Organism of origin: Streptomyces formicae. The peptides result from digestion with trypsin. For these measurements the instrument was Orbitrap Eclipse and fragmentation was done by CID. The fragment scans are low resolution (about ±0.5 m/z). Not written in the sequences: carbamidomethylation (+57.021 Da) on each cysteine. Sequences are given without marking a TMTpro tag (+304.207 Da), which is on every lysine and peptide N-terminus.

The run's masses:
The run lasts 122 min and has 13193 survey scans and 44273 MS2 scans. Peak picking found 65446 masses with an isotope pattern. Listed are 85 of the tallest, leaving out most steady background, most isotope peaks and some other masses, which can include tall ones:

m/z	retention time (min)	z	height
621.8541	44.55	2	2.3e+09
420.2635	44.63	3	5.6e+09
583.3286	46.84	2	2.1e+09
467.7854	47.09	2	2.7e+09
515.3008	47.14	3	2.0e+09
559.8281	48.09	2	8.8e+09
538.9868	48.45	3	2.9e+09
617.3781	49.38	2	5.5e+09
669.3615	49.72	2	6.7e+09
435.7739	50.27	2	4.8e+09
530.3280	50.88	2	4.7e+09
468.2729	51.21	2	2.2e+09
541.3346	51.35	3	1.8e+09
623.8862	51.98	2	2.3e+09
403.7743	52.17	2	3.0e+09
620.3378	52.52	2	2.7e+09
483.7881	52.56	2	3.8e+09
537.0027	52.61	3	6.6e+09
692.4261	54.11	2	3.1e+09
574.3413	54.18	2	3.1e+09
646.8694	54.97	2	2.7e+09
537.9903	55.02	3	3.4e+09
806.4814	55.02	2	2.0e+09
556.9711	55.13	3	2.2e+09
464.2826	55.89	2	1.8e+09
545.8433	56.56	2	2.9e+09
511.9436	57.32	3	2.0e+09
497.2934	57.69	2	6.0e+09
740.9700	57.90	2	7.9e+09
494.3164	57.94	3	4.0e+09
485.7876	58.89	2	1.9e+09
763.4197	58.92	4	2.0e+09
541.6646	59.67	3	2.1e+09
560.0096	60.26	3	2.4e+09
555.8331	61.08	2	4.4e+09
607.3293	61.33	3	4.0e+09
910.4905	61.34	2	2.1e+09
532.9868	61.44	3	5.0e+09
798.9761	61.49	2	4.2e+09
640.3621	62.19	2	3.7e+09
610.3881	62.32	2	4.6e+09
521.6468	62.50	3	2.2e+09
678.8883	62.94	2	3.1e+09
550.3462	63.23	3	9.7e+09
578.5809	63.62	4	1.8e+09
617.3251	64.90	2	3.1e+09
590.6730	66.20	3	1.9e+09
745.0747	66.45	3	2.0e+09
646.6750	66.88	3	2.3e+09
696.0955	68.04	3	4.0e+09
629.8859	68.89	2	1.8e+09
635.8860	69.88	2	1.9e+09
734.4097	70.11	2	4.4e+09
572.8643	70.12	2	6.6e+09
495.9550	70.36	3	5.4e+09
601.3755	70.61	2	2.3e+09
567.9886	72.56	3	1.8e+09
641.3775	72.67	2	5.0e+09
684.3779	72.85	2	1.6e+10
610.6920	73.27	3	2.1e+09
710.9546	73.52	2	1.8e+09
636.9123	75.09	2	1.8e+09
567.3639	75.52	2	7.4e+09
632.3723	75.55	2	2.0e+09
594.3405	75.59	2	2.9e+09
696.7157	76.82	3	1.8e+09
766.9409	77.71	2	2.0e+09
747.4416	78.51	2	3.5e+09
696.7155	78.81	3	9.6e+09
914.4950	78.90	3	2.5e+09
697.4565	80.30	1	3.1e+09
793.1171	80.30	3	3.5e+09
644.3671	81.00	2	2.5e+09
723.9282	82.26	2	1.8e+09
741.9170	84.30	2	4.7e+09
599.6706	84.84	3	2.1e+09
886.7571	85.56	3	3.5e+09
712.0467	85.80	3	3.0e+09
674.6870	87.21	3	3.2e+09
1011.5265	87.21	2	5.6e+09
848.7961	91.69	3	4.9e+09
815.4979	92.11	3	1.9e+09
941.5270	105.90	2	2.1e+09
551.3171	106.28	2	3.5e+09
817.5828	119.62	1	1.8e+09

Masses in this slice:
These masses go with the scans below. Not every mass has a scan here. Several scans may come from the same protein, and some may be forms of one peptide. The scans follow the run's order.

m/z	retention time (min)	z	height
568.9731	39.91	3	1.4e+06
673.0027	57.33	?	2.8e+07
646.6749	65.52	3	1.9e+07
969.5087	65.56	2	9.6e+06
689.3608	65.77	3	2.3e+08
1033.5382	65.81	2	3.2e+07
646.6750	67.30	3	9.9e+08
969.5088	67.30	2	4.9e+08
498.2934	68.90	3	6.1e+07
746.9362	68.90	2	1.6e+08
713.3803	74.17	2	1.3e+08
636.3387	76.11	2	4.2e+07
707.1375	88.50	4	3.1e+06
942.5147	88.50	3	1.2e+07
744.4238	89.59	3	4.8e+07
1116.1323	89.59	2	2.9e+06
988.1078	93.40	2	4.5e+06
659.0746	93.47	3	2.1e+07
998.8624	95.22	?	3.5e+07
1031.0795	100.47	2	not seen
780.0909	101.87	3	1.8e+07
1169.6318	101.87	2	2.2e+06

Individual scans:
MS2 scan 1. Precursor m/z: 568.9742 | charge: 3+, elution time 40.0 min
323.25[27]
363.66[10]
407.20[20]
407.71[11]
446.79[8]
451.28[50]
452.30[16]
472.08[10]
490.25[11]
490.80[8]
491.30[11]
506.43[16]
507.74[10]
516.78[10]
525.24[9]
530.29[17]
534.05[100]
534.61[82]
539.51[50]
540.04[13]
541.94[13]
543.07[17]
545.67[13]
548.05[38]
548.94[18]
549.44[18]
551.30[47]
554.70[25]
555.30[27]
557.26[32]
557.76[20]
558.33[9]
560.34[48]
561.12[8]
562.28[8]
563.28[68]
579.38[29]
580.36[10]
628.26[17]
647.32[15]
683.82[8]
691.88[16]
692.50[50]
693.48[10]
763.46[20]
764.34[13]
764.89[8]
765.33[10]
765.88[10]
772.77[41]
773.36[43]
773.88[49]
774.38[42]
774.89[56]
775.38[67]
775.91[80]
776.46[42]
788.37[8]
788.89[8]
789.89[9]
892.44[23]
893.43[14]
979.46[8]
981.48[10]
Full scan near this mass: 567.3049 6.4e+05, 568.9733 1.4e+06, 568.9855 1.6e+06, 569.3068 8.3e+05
Identified fragments:
| m/z | ion |
|---|---|
| 451.28 | y(1) |
| 579.38 | y(2) |
| 363.66 | y(3)^2+ |
| 407.20 | y(4)^2+ |
| 472.08 | y(5)^2+ |
| 507.74 | y(6)^2+ |
| 557.26 | y(7)^2+ |
| 692.50 | b(4) |
| 763.46 | b(5) |
| 892.44 | b(6) |
| 446.79 | b(6)^2+ |
| 979.46 | b(7) |
| 490.25 | b(7)^2+ |
| 628.26 | b(9)^2+ |
| 562.28 | y(2)-17 |
| 563.28 | prec-18^3+ |
| 452.30 | y(1) 13C |
| 580.36 | y(2) 13C |
| 693.48 | b(4) 13C |
| 764.34 | b(5) 13C |
| 893.43 | b(6) 13C |
Potential peptides: {"NSSVAESM[+15.9949]QK": 0.99}
Source protein: Branched-chain amino acid ABC transporter, amino acid-binding protein (KY5_1964, A0A291Q5U5)

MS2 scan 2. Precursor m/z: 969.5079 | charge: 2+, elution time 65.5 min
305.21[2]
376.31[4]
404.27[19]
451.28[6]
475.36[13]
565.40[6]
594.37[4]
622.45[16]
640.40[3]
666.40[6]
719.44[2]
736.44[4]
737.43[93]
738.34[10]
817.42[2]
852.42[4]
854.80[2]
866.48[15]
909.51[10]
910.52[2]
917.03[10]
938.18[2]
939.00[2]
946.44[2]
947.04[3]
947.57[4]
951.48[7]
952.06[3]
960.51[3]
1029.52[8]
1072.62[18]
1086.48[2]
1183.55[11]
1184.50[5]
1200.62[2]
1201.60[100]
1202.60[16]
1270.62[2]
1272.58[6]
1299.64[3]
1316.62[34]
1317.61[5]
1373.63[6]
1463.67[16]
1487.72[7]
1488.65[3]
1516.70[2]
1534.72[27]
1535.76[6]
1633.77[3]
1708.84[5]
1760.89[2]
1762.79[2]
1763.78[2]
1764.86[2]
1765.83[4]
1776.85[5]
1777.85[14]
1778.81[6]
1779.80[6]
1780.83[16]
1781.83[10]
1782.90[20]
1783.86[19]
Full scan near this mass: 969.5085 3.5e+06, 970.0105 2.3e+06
Identified fragments:
| m/z | ion |
|---|---|
| 451.28 | y(1) |
| 565.40 | y(2) |
| 666.40 | y(3) |
| 852.42 | y(5) |
| 909.51 | y(6) |
| 1072.62 | y(7) |
| 1201.60 | y(8) |
| 1316.62 | y(9) |
| 1463.67 | y(10) |
| 1534.72 | y(11) |
| 404.27 | b(1) |
| 475.36 | b(2) |
| 622.45 | b(3) |
| 866.48 | b(5) |
| 1029.52 | b(6) |
| 1086.48 | b(7) |
| 1272.58 | b(9) |
| 1373.63 | b(10) |
| 1487.72 | b(11) |
| 1299.64 | y(9)-17 |
| 1516.70 | y(11)-18 |
| 376.31 | a(1) |
| 594.37 | a(3) |
| 737.43 | y(4) or b(4) |
| 1183.55 | b(8)-18 or y(8)-18 |
| 960.51 | prec-18^2+ |
| 910.52 | y(6) 13C |
| 1202.60 | y(8) 13C |
| 1317.61 | y(9) 13C |
| 1488.65 | b(11) 13C |
| 1535.76 | y(11) 13C |
Potential peptides: {"VAFDEYGDATNK": 0.99}
Source protein: Branched-chain amino acid ABC transporter, amino acid-binding protein (KY5_1964, A0A291Q5U5)

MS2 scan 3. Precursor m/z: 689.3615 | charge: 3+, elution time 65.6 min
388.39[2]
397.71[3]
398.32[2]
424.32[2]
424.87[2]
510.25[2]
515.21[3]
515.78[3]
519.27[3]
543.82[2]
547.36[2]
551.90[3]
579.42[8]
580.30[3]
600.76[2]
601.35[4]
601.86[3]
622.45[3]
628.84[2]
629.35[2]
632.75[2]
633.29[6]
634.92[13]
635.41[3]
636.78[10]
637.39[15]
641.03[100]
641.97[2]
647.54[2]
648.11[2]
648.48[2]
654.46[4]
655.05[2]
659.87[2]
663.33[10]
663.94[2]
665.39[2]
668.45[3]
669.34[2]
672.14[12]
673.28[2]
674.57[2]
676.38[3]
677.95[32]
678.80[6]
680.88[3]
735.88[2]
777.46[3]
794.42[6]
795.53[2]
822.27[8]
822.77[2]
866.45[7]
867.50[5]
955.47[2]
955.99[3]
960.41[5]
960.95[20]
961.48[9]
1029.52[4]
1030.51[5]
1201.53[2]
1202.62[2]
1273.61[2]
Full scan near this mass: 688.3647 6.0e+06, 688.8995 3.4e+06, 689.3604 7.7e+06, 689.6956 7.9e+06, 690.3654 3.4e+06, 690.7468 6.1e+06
Against scan 2, this peptide measures about 128.06 Da heavier. Shared peaks include scan 2's b(3), b(5) and b(6). Shifted by that mass: that scan's y(1) to 579.42 (y(2) here), y(3) to 794.42 (y(4) here).
Identified fragments:
| m/z | ion |
|---|---|
| 579.42 | y(2) |
| 794.42 | y(4) |
| 397.71 | y(4)^2+ |
| 519.27 | y(7)^2+ |
| 622.45 | b(3) |
| 866.45 | b(5) |
| 1029.52 | b(6) |
| 515.21 | b(6)^2+ |
| 1201.53 | b(8) |
| 636.78 | b(9)^2+ |
| 960.95 | b(12)^2+ |
| 676.38 | y(3)-17 |
| 777.46 | y(4)-17 |
| 580.30 | y(2) 13C |
| 795.53 | y(4) 13C |
| 867.50 | b(5) 13C |
Potential peptides: {"VAFDEYGDATNKQ": 0.90}
Source protein: Branched-chain amino acid ABC transporter, amino acid-binding protein (KY5_1964, A0A291Q5U5)

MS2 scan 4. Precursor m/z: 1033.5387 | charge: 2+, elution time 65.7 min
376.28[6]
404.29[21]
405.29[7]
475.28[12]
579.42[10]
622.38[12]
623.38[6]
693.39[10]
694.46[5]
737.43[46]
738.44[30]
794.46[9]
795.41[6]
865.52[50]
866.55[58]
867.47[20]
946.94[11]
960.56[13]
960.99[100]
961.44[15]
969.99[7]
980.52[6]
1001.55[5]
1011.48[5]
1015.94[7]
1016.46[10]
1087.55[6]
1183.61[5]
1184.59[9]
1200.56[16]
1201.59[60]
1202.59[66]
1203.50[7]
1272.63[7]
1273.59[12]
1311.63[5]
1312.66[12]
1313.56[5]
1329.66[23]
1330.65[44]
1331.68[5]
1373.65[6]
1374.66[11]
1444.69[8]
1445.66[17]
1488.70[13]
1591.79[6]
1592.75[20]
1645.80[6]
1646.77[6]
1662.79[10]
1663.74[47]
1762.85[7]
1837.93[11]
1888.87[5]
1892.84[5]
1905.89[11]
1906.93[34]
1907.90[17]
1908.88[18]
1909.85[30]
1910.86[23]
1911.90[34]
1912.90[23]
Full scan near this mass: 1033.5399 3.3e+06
The same neutral mass as scan 3, in a different charge state and at about the same time. Shared peaks include that scan's b(3), b(5), b(8), b(12)^2+, y(2) and y(4).
Identified fragments:
| m/z | ion |
|---|---|
| 579.42 | y(2) |
| 693.39 | y(3) |
| 794.46 | y(4) |
| 865.52 | y(5) |
| 980.52 | y(6) |
| 1200.56 | y(8) |
| 1329.66 | y(9) |
| 1444.69 | y(10) |
| 1591.79 | y(11) |
| 1662.79 | y(12) |
| 404.29 | b(1) |
| 475.28 | b(2) |
| 622.38 | b(3) |
| 737.43 | b(4) |
| 866.55 | b(5) |
| 1201.59 | b(8) |
| 1272.63 | b(9) |
| 1373.65 | b(10) |
| 960.99 | b(12)^2+ |
| 1311.63 | y(9)-18 |
| 1312.66 | y(9)-17 |
| 1645.80 | y(12)-17 |
| 1011.48 | b(6)-18 |
| 1184.59 | b(8)-17 |
| 376.28 | a(1) |
| 1001.55 | a(6) |
| 405.29 | b(1) 13C |
| 623.38 | b(3) 13C |
| 694.46 | y(3) 13C |
| 867.47 | b(5) 13C |
| 1313.56 | y(9)-17 13C |
| 1646.77 | y(12)-17 13C |
Potential peptides: {"VAFDEYGDATNKQ": 0.99}
Source protein: Branched-chain amino acid ABC transporter, amino acid-binding protein (KY5_1964, A0A291Q5U5)

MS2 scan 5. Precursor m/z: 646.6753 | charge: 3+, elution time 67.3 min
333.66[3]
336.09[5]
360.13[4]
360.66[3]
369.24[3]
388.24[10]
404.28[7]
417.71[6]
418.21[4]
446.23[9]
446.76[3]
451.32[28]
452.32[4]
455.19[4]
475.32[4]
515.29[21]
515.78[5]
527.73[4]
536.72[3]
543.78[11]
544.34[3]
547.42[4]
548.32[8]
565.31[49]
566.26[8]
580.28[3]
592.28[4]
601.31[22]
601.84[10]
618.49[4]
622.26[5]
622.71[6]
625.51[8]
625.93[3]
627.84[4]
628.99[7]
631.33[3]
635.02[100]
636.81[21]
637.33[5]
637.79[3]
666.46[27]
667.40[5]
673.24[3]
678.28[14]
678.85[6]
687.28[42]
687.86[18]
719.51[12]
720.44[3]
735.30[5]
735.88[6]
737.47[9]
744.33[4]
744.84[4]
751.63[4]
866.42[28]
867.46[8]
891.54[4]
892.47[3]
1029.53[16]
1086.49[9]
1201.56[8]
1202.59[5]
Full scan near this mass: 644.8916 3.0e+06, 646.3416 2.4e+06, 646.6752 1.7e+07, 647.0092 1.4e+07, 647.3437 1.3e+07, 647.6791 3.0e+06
Same neutral mass as scan 2, in a different charge state, but 2 min later. Recurring here: that scan's b(1), b(2), b(5), b(6), b(7), y(1), y(2) and y(3).
Identified fragments:
| m/z | ion |
|---|---|
| 451.32 | y(1) |
| 565.31 | y(2) |
| 666.46 | y(3) |
| 333.66 | y(3)^2+ |
| 737.47 | y(4) |
| 455.19 | y(6)^2+ |
| 536.72 | y(7)^2+ |
| 404.28 | b(1) |
| 475.32 | b(2) |
| 866.42 | b(5) |
| 1029.53 | b(6) |
| 515.29 | b(6)^2+ |
| 1086.49 | b(7) |
| 543.78 | b(7)^2+ |
| 636.81 | b(9)^2+ |
| 687.28 | b(10)^2+ |
| 744.33 | b(11)^2+ |
| 548.32 | y(2)-17 |
| 446.23 | y(6)-18^2+ |
| 627.84 | b(9)-18^2+ |
| 678.28 | b(10)-18^2+ |
| 601.31 | y(8)^2+ or b(8)^2+ |
| 719.51 | y(4)-18 or b(4)-18 |
| 1201.56 | y(8) or b(8) |
| 452.32 | y(1) 13C |
| 566.26 | y(2) 13C |
| 667.40 | y(3) 13C |
| 867.46 | b(5) 13C |
Potential peptides: {"VAFDEYGDATNK": 0.99}
Source protein: Branched-chain amino acid ABC transporter, amino acid-binding protein (KY5_1964, A0A291Q5U5)

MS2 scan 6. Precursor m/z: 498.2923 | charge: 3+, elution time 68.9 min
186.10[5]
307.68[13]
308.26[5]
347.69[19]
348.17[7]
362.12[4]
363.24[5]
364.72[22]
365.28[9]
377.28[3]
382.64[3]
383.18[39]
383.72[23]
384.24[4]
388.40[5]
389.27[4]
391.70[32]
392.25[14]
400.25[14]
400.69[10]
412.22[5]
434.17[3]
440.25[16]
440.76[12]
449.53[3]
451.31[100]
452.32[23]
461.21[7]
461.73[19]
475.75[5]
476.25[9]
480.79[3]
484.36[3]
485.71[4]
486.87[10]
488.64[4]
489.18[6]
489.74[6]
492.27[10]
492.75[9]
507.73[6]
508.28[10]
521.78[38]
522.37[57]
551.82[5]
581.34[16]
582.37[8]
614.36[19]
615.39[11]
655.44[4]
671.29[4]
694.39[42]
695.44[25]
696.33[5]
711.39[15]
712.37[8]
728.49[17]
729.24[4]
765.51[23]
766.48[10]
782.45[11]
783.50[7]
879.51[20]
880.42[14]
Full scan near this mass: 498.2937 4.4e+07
Identified fragments:
| m/z | ion |
|---|---|
| 451.31 | y(1) |
| 614.36 | y(2) |
| 307.68 | y(2)^2+ |
| 728.49 | y(3) |
| 364.72 | y(3)^2+ |
| 400.25 | y(4)^2+ |
| 581.34 | b(2) |
| 694.39 | b(3) |
| 765.51 | b(4) |
| 383.18 | b(4)^2+ |
| 879.51 | b(5) |
| 440.25 | b(5)^2+ |
| 521.78 | b(6)^2+ |
| 711.39 | y(3)-17 |
| 782.45 | y(4)-17 |
| 492.27 | prec-18^3+ |
| 452.32 | y(1) 13C |
| 582.37 | b(2) 13C |
| 695.44 | b(3) 13C |
| 712.37 | y(3)-17 13C |
| 766.48 | b(4) 13C |
| 783.50 | y(4)-17 13C |
| 880.42 | b(5) 13C |
Potential peptides: {"EFIANYK": 0.99}
Source protein: Branched-chain amino acid ABC transporter, amino acid-binding protein (KY5_1964, A0A291Q5U5)

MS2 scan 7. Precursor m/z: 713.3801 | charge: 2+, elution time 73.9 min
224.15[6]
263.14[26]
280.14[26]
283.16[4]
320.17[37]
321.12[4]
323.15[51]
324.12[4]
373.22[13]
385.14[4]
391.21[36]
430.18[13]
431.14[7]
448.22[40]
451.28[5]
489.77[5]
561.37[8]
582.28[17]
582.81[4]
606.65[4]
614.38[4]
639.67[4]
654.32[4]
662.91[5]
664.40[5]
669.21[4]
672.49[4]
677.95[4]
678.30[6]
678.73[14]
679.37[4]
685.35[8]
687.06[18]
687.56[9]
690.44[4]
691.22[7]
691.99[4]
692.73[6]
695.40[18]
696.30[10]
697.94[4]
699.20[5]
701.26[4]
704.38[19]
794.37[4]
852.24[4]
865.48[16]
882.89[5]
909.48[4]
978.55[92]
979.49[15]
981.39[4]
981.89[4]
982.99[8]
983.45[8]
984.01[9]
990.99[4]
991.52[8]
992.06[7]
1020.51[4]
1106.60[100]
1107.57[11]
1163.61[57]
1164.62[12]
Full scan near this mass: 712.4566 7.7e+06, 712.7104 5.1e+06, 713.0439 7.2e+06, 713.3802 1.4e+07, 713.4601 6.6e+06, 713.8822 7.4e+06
Identified fragments:
| m/z | ion |
|---|---|
| 263.14 | y(2) |
| 320.17 | y(3) |
| 448.22 | y(4) |
| 1020.51 | y(10) |
| 679.37 | b(4) |
| 794.37 | b(5) |
| 865.48 | b(6) |
| 978.55 | b(7) |
| 1106.60 | b(8) |
| 1163.61 | b(9) |
| 430.18 | y(4)-18 |
| 704.38 | prec-18^2+ |
| 979.49 | b(7) 13C |
| 1107.57 | b(8) 13C |
| 1164.62 | b(9) 13C |
Potential peptides: {"TATTDAIQGPF": 0.99}
Source protein: Branched-chain amino acid ABC transporter, amino acid-binding protein (KY5_1964, A0A291Q5U5)

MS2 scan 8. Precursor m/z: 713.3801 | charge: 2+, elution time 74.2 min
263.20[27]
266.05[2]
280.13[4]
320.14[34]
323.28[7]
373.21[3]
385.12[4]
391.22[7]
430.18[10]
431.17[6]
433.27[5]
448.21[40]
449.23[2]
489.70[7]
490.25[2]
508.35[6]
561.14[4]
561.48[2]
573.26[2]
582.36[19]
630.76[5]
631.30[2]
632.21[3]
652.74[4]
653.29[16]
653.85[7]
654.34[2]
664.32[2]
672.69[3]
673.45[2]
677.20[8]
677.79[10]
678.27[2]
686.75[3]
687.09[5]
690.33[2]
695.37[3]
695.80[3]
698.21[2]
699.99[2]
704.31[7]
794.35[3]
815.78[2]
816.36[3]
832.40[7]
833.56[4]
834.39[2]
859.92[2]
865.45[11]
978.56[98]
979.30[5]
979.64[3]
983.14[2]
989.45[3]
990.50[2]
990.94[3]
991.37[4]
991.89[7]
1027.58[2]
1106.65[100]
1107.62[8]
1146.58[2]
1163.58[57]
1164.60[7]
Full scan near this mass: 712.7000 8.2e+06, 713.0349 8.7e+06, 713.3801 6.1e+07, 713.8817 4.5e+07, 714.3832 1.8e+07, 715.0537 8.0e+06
Same precursor as scan 7 and at about the same time. Shared peaks include scan 7's b(5), b(6), b(7), b(8), b(9), y(2), y(3) and y(4).
Identified fragments:
| m/z | ion |
|---|---|
| 263.20 | y(2) |
| 320.14 | y(3) |
| 448.21 | y(4) |
| 794.35 | b(5) |
| 865.45 | b(6) |
| 978.56 | b(7) |
| 1106.65 | b(8) |
| 1163.58 | b(9) |
| 430.18 | y(4)-18 |
| 1146.58 | b(9)-17 |
| 1107.62 | b(8) 13C |
| 1164.60 | b(9) 13C |
Potential peptides: {"TATTDAIQGPF": 0.99}
Source protein: Branched-chain amino acid ABC transporter, amino acid-binding protein (KY5_1964, A0A291Q5U5)

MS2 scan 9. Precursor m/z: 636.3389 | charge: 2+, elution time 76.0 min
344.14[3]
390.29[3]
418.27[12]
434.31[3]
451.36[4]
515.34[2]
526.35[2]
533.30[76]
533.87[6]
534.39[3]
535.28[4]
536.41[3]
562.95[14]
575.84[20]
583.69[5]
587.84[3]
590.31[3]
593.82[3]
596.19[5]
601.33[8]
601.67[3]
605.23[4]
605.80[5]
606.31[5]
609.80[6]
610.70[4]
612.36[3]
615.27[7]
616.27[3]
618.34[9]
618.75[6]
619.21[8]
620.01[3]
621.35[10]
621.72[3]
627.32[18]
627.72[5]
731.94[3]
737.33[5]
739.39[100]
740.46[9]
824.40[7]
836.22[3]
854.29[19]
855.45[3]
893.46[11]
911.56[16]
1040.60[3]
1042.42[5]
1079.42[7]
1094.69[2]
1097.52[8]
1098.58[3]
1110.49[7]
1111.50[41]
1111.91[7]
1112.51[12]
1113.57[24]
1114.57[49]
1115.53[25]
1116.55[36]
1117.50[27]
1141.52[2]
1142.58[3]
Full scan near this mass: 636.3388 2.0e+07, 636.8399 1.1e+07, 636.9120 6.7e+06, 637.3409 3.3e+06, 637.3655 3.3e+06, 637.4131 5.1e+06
Identified fragments:
| m/z | ion |
|---|---|
| 535.28 | y(4) |
| 739.39 | y(6) |
| 854.29 | y(7) |
| 418.27 | b(1) |
| 533.30 | b(2) |
| 590.31 | b(3) |
| 737.33 | b(4) |
| 824.40 | b(5) |
| 911.56 | b(6) |
| 1097.52 | b(7) |
| 344.14 | y(2)-17 |
| 515.34 | b(2)-18 |
| 893.46 | b(6)-18 |
| 390.29 | a(1) |
| 627.32 | prec-18^2+ |
| 740.46 | y(6) 13C |
| 855.45 | y(7) 13C |
| 1098.58 | b(7) 13C |
Potential peptides: {"LDGFSSWR": 0.99}
Source protein: Protein kinase family protein (J4032_36525, A0ABY3WUA7)

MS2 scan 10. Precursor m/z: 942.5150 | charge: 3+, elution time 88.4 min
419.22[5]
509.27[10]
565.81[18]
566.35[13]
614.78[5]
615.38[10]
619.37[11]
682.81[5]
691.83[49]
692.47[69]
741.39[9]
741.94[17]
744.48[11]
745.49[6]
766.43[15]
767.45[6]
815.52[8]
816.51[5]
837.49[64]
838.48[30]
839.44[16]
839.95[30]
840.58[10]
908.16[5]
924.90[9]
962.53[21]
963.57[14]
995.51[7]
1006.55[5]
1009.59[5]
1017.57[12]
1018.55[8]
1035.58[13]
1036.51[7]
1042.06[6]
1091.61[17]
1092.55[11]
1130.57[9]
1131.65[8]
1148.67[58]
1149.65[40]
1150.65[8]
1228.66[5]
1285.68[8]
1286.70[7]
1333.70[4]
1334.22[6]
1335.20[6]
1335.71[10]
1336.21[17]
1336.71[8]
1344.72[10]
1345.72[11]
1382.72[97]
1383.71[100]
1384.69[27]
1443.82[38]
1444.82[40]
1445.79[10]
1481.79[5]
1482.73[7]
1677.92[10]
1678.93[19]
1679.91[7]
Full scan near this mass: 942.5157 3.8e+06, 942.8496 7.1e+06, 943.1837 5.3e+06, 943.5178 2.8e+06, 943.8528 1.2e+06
Identified fragments:
| m/z | ion |
|---|---|
| 744.48 | y(8) |
| 815.52 | y(9) |
| 962.53 | y(10) |
| 1091.61 | y(11) |
| 614.78 | y(12)^2+ |
| 1285.68 | y(13) |
| 1382.72 | y(14) |
| 691.83 | y(14)^2+ |
| 1481.79 | y(15) |
| 741.39 | y(15)^2+ |
| 1677.92 | y(17) |
| 839.95 | y(17)^2+ |
| 619.37 | b(3) |
| 766.43 | b(4) |
| 837.49 | b(5) |
| 419.22 | b(5)^2+ |
| 1035.58 | b(7) |
| 1148.67 | b(8) |
| 1344.72 | b(10) |
| 1443.82 | b(11) |
| 682.81 | y(14)-18^2+ |
| 1017.57 | b(7)-18 |
| 1130.57 | b(8)-18 |
| 745.49 | y(8) 13C |
| 767.45 | b(4) 13C |
| 816.51 | y(9) 13C |
| 838.48 | b(5) 13C |
| 963.57 | y(10) 13C |
| 1036.51 | b(7) 13C |
| 1092.55 | y(11) 13C |
| 1149.65 | b(8) 13C |
| 1286.70 | y(13) 13C |
| 1383.71 | y(14) 13C |
| 1444.82 | b(11) 13C |
Potential peptides: {"QGEFAPTLPVVPGHEFAGTVAALGR": 0.99}
Source protein: 2-deoxy-scyllo-inosamine dehydrogenase (KY5_1812, A0A291Q4W5)

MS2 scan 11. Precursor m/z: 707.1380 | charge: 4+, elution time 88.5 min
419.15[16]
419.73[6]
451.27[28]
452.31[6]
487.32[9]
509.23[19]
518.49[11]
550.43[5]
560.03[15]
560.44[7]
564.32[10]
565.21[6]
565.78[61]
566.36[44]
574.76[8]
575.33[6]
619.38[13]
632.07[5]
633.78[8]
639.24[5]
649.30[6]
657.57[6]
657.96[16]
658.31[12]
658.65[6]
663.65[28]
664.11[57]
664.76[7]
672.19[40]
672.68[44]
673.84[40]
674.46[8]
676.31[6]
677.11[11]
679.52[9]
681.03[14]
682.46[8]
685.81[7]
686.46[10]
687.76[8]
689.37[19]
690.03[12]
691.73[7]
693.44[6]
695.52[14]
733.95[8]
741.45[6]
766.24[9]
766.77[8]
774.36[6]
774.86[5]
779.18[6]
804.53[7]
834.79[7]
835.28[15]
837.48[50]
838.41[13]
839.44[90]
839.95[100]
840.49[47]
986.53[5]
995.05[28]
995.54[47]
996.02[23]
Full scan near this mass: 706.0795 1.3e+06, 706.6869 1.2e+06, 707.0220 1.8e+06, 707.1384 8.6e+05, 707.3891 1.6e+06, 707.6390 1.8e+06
Same neutral mass as scan 10, at another charge and at about the same time. Shared peaks include that scan's b(3), b(4), b(5), y(15)^2+ and y(17)^2+.
Identified fragments:
| m/z | ion |
|---|---|
| 487.32 | y(5) |
| 741.45 | y(15)^2+ |
| 839.95 | y(17)^2+ |
| 995.54 | y(20)^2+ |
| 619.38 | b(3) |
| 766.24 | b(4) |
| 837.48 | b(5) |
| 838.41 | b(5) 13C |
Potential peptides: {"QGEFAPTLPVVPGHEFAGTVAALGR": 0.90}
Source protein: 2-deoxy-scyllo-inosamine dehydrogenase (KY5_1812, A0A291Q4W5)

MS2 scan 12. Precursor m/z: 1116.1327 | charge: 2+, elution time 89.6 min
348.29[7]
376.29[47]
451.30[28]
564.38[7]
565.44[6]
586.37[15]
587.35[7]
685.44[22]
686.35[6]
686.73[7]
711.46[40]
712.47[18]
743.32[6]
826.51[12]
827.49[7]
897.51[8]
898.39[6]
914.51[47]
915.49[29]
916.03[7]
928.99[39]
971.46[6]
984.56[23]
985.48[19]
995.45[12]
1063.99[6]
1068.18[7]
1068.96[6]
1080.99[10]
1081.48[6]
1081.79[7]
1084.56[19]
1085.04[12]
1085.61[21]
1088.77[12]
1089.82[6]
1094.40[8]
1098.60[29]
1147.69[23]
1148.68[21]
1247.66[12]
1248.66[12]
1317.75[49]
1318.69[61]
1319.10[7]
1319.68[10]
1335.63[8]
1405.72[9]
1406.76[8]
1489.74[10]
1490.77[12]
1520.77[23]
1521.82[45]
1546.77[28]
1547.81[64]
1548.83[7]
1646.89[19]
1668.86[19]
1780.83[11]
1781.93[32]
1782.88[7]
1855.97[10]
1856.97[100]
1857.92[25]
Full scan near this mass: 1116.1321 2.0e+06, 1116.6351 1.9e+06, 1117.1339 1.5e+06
Identified fragments:
| m/z | ion |
|---|---|
| 451.30 | y(1) |
| 564.38 | y(2) |
| 711.46 | y(3) |
| 826.51 | y(4) |
| 897.51 | y(5) |
| 984.56 | y(6) |
| 1147.69 | y(7) |
| 1317.75 | y(9) |
| 1489.74 | y(11) |
| 1546.77 | y(12) |
| 1855.97 | y(15) |
| 928.99 | y(15)^2+ |
| 376.29 | b(1) |
| 586.37 | b(3) |
| 685.44 | b(4) |
| 914.51 | b(7) |
| 971.46 | b(8) |
| 1084.56 | b(9) |
| 1247.66 | b(10) |
| 1405.72 | b(12) |
| 1520.77 | b(13) |
| 1780.83 | b(15) |
| 348.29 | a(1) |
| 587.35 | b(3) 13C |
| 686.35 | b(4) 13C |
| 712.47 | y(3) 13C |
| 827.49 | y(4) 13C |
| 898.39 | y(5) 13C |
| 915.49 | b(7) 13C |
| 1148.68 | y(7) 13C |
| 1248.66 | b(10) 13C |
| 1406.76 | b(12) 13C |
| 1490.77 | y(11) 13C |
Potential peptides: {"APLVGGDGIYSADFIK": 0.99}
Source protein: Branched-chain amino acid ABC transporter, amino acid-binding protein (KY5_1964, A0A291Q5U5)

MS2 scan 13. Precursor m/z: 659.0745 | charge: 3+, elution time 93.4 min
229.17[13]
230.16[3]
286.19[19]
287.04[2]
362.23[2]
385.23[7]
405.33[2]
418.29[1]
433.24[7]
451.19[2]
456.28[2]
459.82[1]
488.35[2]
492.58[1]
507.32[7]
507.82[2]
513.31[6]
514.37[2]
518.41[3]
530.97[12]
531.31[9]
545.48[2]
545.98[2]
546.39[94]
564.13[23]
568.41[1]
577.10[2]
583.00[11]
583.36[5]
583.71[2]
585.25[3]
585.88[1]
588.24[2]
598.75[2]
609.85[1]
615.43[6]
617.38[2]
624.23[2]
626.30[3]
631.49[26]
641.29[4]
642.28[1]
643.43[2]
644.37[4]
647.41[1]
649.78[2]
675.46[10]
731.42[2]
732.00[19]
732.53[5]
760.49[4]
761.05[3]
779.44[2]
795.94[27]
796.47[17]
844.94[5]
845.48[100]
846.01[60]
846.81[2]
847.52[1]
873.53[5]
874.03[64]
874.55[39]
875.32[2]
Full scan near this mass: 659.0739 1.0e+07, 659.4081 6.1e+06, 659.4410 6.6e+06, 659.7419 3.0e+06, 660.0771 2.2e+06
Identified fragments:
| m/z | ion |
|---|---|
| 229.17 | y(2) |
| 286.19 | y(3) |
| 385.23 | y(4) |
| 456.28 | y(5) |
| 513.31 | y(6) |
| 626.30 | y(7) |
| 732.00 | b(8)^2+ |
| 760.49 | b(9)^2+ |
| 795.94 | b(10)^2+ |
| 845.48 | b(11)^2+ |
| 874.03 | b(12)^2+ |
| 675.46 | b(7)^2+ or a(4) |
| 514.37 | y(6) 13C |
Potential peptides: {"LVADKDVLGAVGPL": 0.99}
Source protein: Branched-chain amino acid ABC transporter, amino acid-binding protein (KY5_1964, A0A291Q5U5)

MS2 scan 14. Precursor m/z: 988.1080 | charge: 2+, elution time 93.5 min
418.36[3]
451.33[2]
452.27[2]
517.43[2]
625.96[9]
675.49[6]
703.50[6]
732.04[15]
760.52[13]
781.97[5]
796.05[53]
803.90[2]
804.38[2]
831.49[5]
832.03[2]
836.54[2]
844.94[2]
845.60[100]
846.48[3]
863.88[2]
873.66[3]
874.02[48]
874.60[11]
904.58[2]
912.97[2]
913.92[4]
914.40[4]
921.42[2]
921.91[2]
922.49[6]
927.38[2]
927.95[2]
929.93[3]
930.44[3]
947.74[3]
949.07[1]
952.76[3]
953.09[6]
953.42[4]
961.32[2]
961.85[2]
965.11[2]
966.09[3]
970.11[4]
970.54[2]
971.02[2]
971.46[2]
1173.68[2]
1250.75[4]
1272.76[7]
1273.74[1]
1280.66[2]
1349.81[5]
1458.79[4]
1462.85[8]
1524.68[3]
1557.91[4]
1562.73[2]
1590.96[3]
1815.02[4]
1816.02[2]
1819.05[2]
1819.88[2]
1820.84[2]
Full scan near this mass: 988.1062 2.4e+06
The same neutral mass as scan 13, in a different charge state and at about the same time. Recurring here: scan 13's b(8)^2+, b(9)^2+, b(10)^2+, b(11)^2+ and b(12)^2+.
Identified fragments:
| m/z | ion |
|---|---|
| 1272.76 | y(10) |
| 1458.79 | y(12) |
| 1557.91 | y(13) |
| 418.36 | b(1) |
| 517.43 | b(2) |
| 703.50 | b(4) |
| 1250.75 | b(6) |
| 1349.81 | b(7) |
| 1462.85 | b(8) |
| 732.04 | b(8)^2+ |
| 760.52 | b(9)^2+ |
| 1590.96 | b(10) |
| 796.05 | b(10)^2+ |
| 845.60 | b(11)^2+ |
| 874.02 | b(12)^2+ |
| 1273.74 | y(10) 13C |
Potential peptides: {"LVADKDVLGAVGPL": 0.99}
Source protein: Branched-chain amino acid ABC transporter, amino acid-binding protein (KY5_1964, A0A291Q5U5)

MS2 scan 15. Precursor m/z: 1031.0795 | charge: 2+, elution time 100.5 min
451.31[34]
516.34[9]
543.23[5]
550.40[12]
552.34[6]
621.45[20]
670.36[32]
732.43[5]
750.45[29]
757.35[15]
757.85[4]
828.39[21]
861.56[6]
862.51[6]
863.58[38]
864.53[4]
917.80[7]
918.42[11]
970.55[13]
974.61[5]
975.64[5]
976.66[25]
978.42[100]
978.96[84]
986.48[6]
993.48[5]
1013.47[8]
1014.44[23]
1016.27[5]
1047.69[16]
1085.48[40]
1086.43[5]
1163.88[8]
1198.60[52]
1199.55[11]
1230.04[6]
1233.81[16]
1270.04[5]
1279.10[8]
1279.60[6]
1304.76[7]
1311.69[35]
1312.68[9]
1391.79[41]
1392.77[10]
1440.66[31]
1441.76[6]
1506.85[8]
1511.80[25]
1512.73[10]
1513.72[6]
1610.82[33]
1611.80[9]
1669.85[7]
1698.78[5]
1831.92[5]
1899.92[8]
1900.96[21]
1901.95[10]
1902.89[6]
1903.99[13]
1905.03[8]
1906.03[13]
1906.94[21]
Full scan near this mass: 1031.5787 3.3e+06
Identified fragments:
| m/z | ion |
|---|---|
| 451.31 | y(1) |
| 550.40 | y(2) |
| 621.45 | y(3) |
| 750.45 | y(4) |
| 863.58 | y(5) |
| 976.66 | y(6) |
| 1047.69 | y(7) |
| 1233.81 | y(8) |
| 1304.76 | y(9) |
| 1391.79 | y(10) |
| 1506.85 | y(11) |
| 1669.85 | y(12) |
| 670.36 | b(3) |
| 757.35 | b(4) |
| 828.39 | b(5) |
| 1014.44 | b(6) |
| 1085.48 | b(7) |
| 1198.60 | b(8) |
| 1311.69 | b(9) |
| 1440.66 | b(10) |
| 1511.80 | b(11) |
| 1610.82 | b(12) |
| 732.43 | y(4)-18 |
| 986.48 | a(6) |
| 864.53 | y(5) 13C |
| 1086.43 | b(7) 13C |
| 1199.55 | b(8) 13C |
| 1312.68 | b(9) 13C |
| 1392.77 | y(10) 13C |
| 1441.76 | b(10) 13C |
| 1512.73 | b(11) 13C |
| 1611.80 | b(12) 13C |
Potential peptides: {"SYDSAWAIIEAVK": 0.99}
Source protein: Branched-chain amino acid ABC transporter, amino acid-binding protein (KY5_1964, A0A291Q5U5)

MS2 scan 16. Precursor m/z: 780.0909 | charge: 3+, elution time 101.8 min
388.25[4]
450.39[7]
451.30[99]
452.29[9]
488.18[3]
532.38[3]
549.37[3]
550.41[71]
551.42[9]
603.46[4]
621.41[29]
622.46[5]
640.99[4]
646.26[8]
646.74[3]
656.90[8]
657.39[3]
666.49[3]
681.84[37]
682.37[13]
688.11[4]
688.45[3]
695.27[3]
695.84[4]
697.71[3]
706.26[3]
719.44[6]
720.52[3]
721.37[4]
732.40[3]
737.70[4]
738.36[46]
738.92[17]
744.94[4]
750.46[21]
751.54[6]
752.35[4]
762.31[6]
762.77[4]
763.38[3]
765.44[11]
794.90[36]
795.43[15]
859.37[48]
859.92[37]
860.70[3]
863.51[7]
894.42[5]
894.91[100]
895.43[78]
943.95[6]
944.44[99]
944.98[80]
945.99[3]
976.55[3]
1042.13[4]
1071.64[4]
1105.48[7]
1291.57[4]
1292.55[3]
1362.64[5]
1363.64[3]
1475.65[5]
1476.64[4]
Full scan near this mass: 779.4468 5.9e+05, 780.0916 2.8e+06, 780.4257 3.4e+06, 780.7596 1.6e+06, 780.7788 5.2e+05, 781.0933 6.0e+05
Against scan 15, this peptide measures about 277.11 Da heavier. Recurring here: scan 15's y(1), y(2), y(3), y(4), y(5) and y(6). Moved by the same mass: scan 15's b(5) to 1105.48 (b(8) here), b(6) to 1291.57 (b(9) here), b(7) to 1362.64 (b(10) here), b(8) to 1475.65 (b(11) here).
Identified fragments:
| m/z | ion |
|---|---|
| 451.30 | y(1) |
| 550.41 | y(2) |
| 621.41 | y(3) |
| 750.46 | y(4) |
| 863.51 | y(5) |
| 976.55 | y(6) |
| 1105.48 | b(8) |
| 1291.57 | b(9) |
| 646.26 | b(9)^2+ |
| 1362.64 | b(10) |
| 681.84 | b(10)^2+ |
| 1475.65 | b(11) |
| 738.36 | b(11)^2+ |
| 794.90 | b(12)^2+ |
| 859.37 | b(13)^2+ |
| 894.91 | b(14)^2+ |
| 944.44 | b(15)^2+ |
| 532.38 | y(2)-18 |
| 603.46 | y(3)-18 |
| 732.40 | y(4)-18 |
| 744.94 | y(11)-18^2+ |
| 452.29 | y(1) 13C |
| 551.42 | y(2) 13C |
| 622.46 | y(3) 13C |
| 751.54 | y(4) 13C |
| 1292.55 | b(9) 13C |
| 1363.64 | b(10) 13C |
| 1476.64 | b(11) 13C |
Potential peptides: {"GGYSYDSAWAIIEAVK": 0.99}
Source protein: Branched-chain amino acid ABC transporter, amino acid-binding protein (KY5_1964, A0A291Q5U5)

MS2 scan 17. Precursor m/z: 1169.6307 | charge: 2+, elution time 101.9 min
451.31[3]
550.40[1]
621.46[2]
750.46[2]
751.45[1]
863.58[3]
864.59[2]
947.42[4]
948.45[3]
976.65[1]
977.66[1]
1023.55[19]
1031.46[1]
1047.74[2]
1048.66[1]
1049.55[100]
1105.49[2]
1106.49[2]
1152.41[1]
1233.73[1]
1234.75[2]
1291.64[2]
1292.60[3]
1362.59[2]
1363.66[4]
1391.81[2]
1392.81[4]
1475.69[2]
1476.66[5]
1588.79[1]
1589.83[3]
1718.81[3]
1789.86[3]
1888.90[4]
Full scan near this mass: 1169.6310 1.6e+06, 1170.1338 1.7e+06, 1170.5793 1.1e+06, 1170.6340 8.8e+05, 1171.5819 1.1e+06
Same neutral mass as scan 16, in a different charge state and at about the same time. Shared peaks include scan 16's b(10), b(11), y(1), y(2), y(3), y(4), y(5) and y(6).
Identified fragments:
| m/z | ion |
|---|---|
| 451.31 | y(1) |
| 550.40 | y(2) |
| 621.46 | y(3) |
| 750.46 | y(4) |
| 863.58 | y(5) |
| 976.65 | y(6) |
| 1047.74 | y(7) |
| 947.42 | b(6) |
| 1105.49 | b(8) |
| 1291.64 | b(9) |
| 1362.59 | b(10) |
| 1475.69 | b(11) |
| 1588.79 | b(12) |
| 751.45 | y(4) 13C |
| 864.59 | y(5) 13C |
| 948.45 | b(6) 13C |
Potential peptides: {"GGYSYDSAWAIIEAVK": 0.90}
Source protein: Branched-chain amino acid ABC transporter, amino acid-binding protein (KY5_1964, A0A291Q5U5)

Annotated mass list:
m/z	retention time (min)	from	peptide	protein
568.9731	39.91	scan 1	NSSVAESM[+15.9949]QK	Branched-chain amino acid ABC transporter, amino acid-binding protein (A0A291Q5U5)
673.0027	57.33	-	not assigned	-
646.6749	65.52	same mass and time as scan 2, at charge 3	VAFDEYGDATNK	Branched-chain amino acid ABC transporter, amino acid-binding protein (A0A291Q5U5)
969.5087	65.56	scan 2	VAFDEYGDATNK	Branched-chain amino acid ABC transporter, amino acid-binding protein (A0A291Q5U5)
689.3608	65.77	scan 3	VAFDEYGDATNKQ	Branched-chain amino acid ABC transporter, amino acid-binding protein (A0A291Q5U5)
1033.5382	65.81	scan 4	VAFDEYGDATNKQ	Branched-chain amino acid ABC transporter, amino acid-binding protein (A0A291Q5U5)
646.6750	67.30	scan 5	VAFDEYGDATNK	Branched-chain amino acid ABC transporter, amino acid-binding protein (A0A291Q5U5)
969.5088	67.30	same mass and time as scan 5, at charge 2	VAFDEYGDATNK	Branched-chain amino acid ABC transporter, amino acid-binding protein (A0A291Q5U5)
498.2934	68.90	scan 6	EFIANYK	Branched-chain amino acid ABC transporter, amino acid-binding protein (A0A291Q5U5)
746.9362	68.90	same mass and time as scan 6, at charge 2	EFIANYK	Branched-chain amino acid ABC transporter, amino acid-binding protein (A0A291Q5U5)
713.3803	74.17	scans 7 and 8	TATTDAIQGPF	Branched-chain amino acid ABC transporter, amino acid-binding protein (A0A291Q5U5)
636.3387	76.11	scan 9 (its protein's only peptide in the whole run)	LDGFSSWR	Protein kinase family protein (A0ABY3WUA7) (rests on one peptide)
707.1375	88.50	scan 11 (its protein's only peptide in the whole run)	QGEFAPTLPVVPGHEFAGTVAALGR	2-deoxy-scyllo-inosamine dehydrogenase (A0A291Q4W5) (rests on one peptide)
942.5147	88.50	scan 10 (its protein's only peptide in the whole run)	QGEFAPTLPVVPGHEFAGTVAALGR	2-deoxy-scyllo-inosamine dehydrogenase (A0A291Q4W5) (rests on one peptide)
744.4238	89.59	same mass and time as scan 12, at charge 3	APLVGGDGIYSADFIK	Branched-chain amino acid ABC transporter, amino acid-binding protein (A0A291Q5U5)
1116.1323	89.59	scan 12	APLVGGDGIYSADFIK	Branched-chain amino acid ABC transporter, amino acid-binding protein (A0A291Q5U5)
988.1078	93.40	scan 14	LVADKDVLGAVGPL	Branched-chain amino acid ABC transporter, amino acid-binding protein (A0A291Q5U5)
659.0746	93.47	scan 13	LVADKDVLGAVGPL	Branched-chain amino acid ABC transporter, amino acid-binding protein (A0A291Q5U5)
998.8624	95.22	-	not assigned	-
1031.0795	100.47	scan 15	SYDSAWAIIEAVK	Branched-chain amino acid ABC transporter, amino acid-binding protein (A0A291Q5U5)
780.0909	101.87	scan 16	GGYSYDSAWAIIEAVK	Branched-chain amino acid ABC transporter, amino acid-binding protein (A0A291Q5U5)
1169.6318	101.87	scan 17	GGYSYDSAWAIIEAVK	Branched-chain amino acid ABC transporter, amino acid-binding protein (A0A291Q5U5)

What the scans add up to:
- Scans 1, 2, 3, 4, 5, 6, 7, 8, 12, 13, 14, 15, 16 and 17: 9 peptides of Branched-chain amino acid ABC transporter, amino acid-binding protein (KY5_1964, A0A291Q5U5). These scans cover residues 103-126, 166-176, 269-284, 310-316, 328-343 and 379-391 of its 418 residues.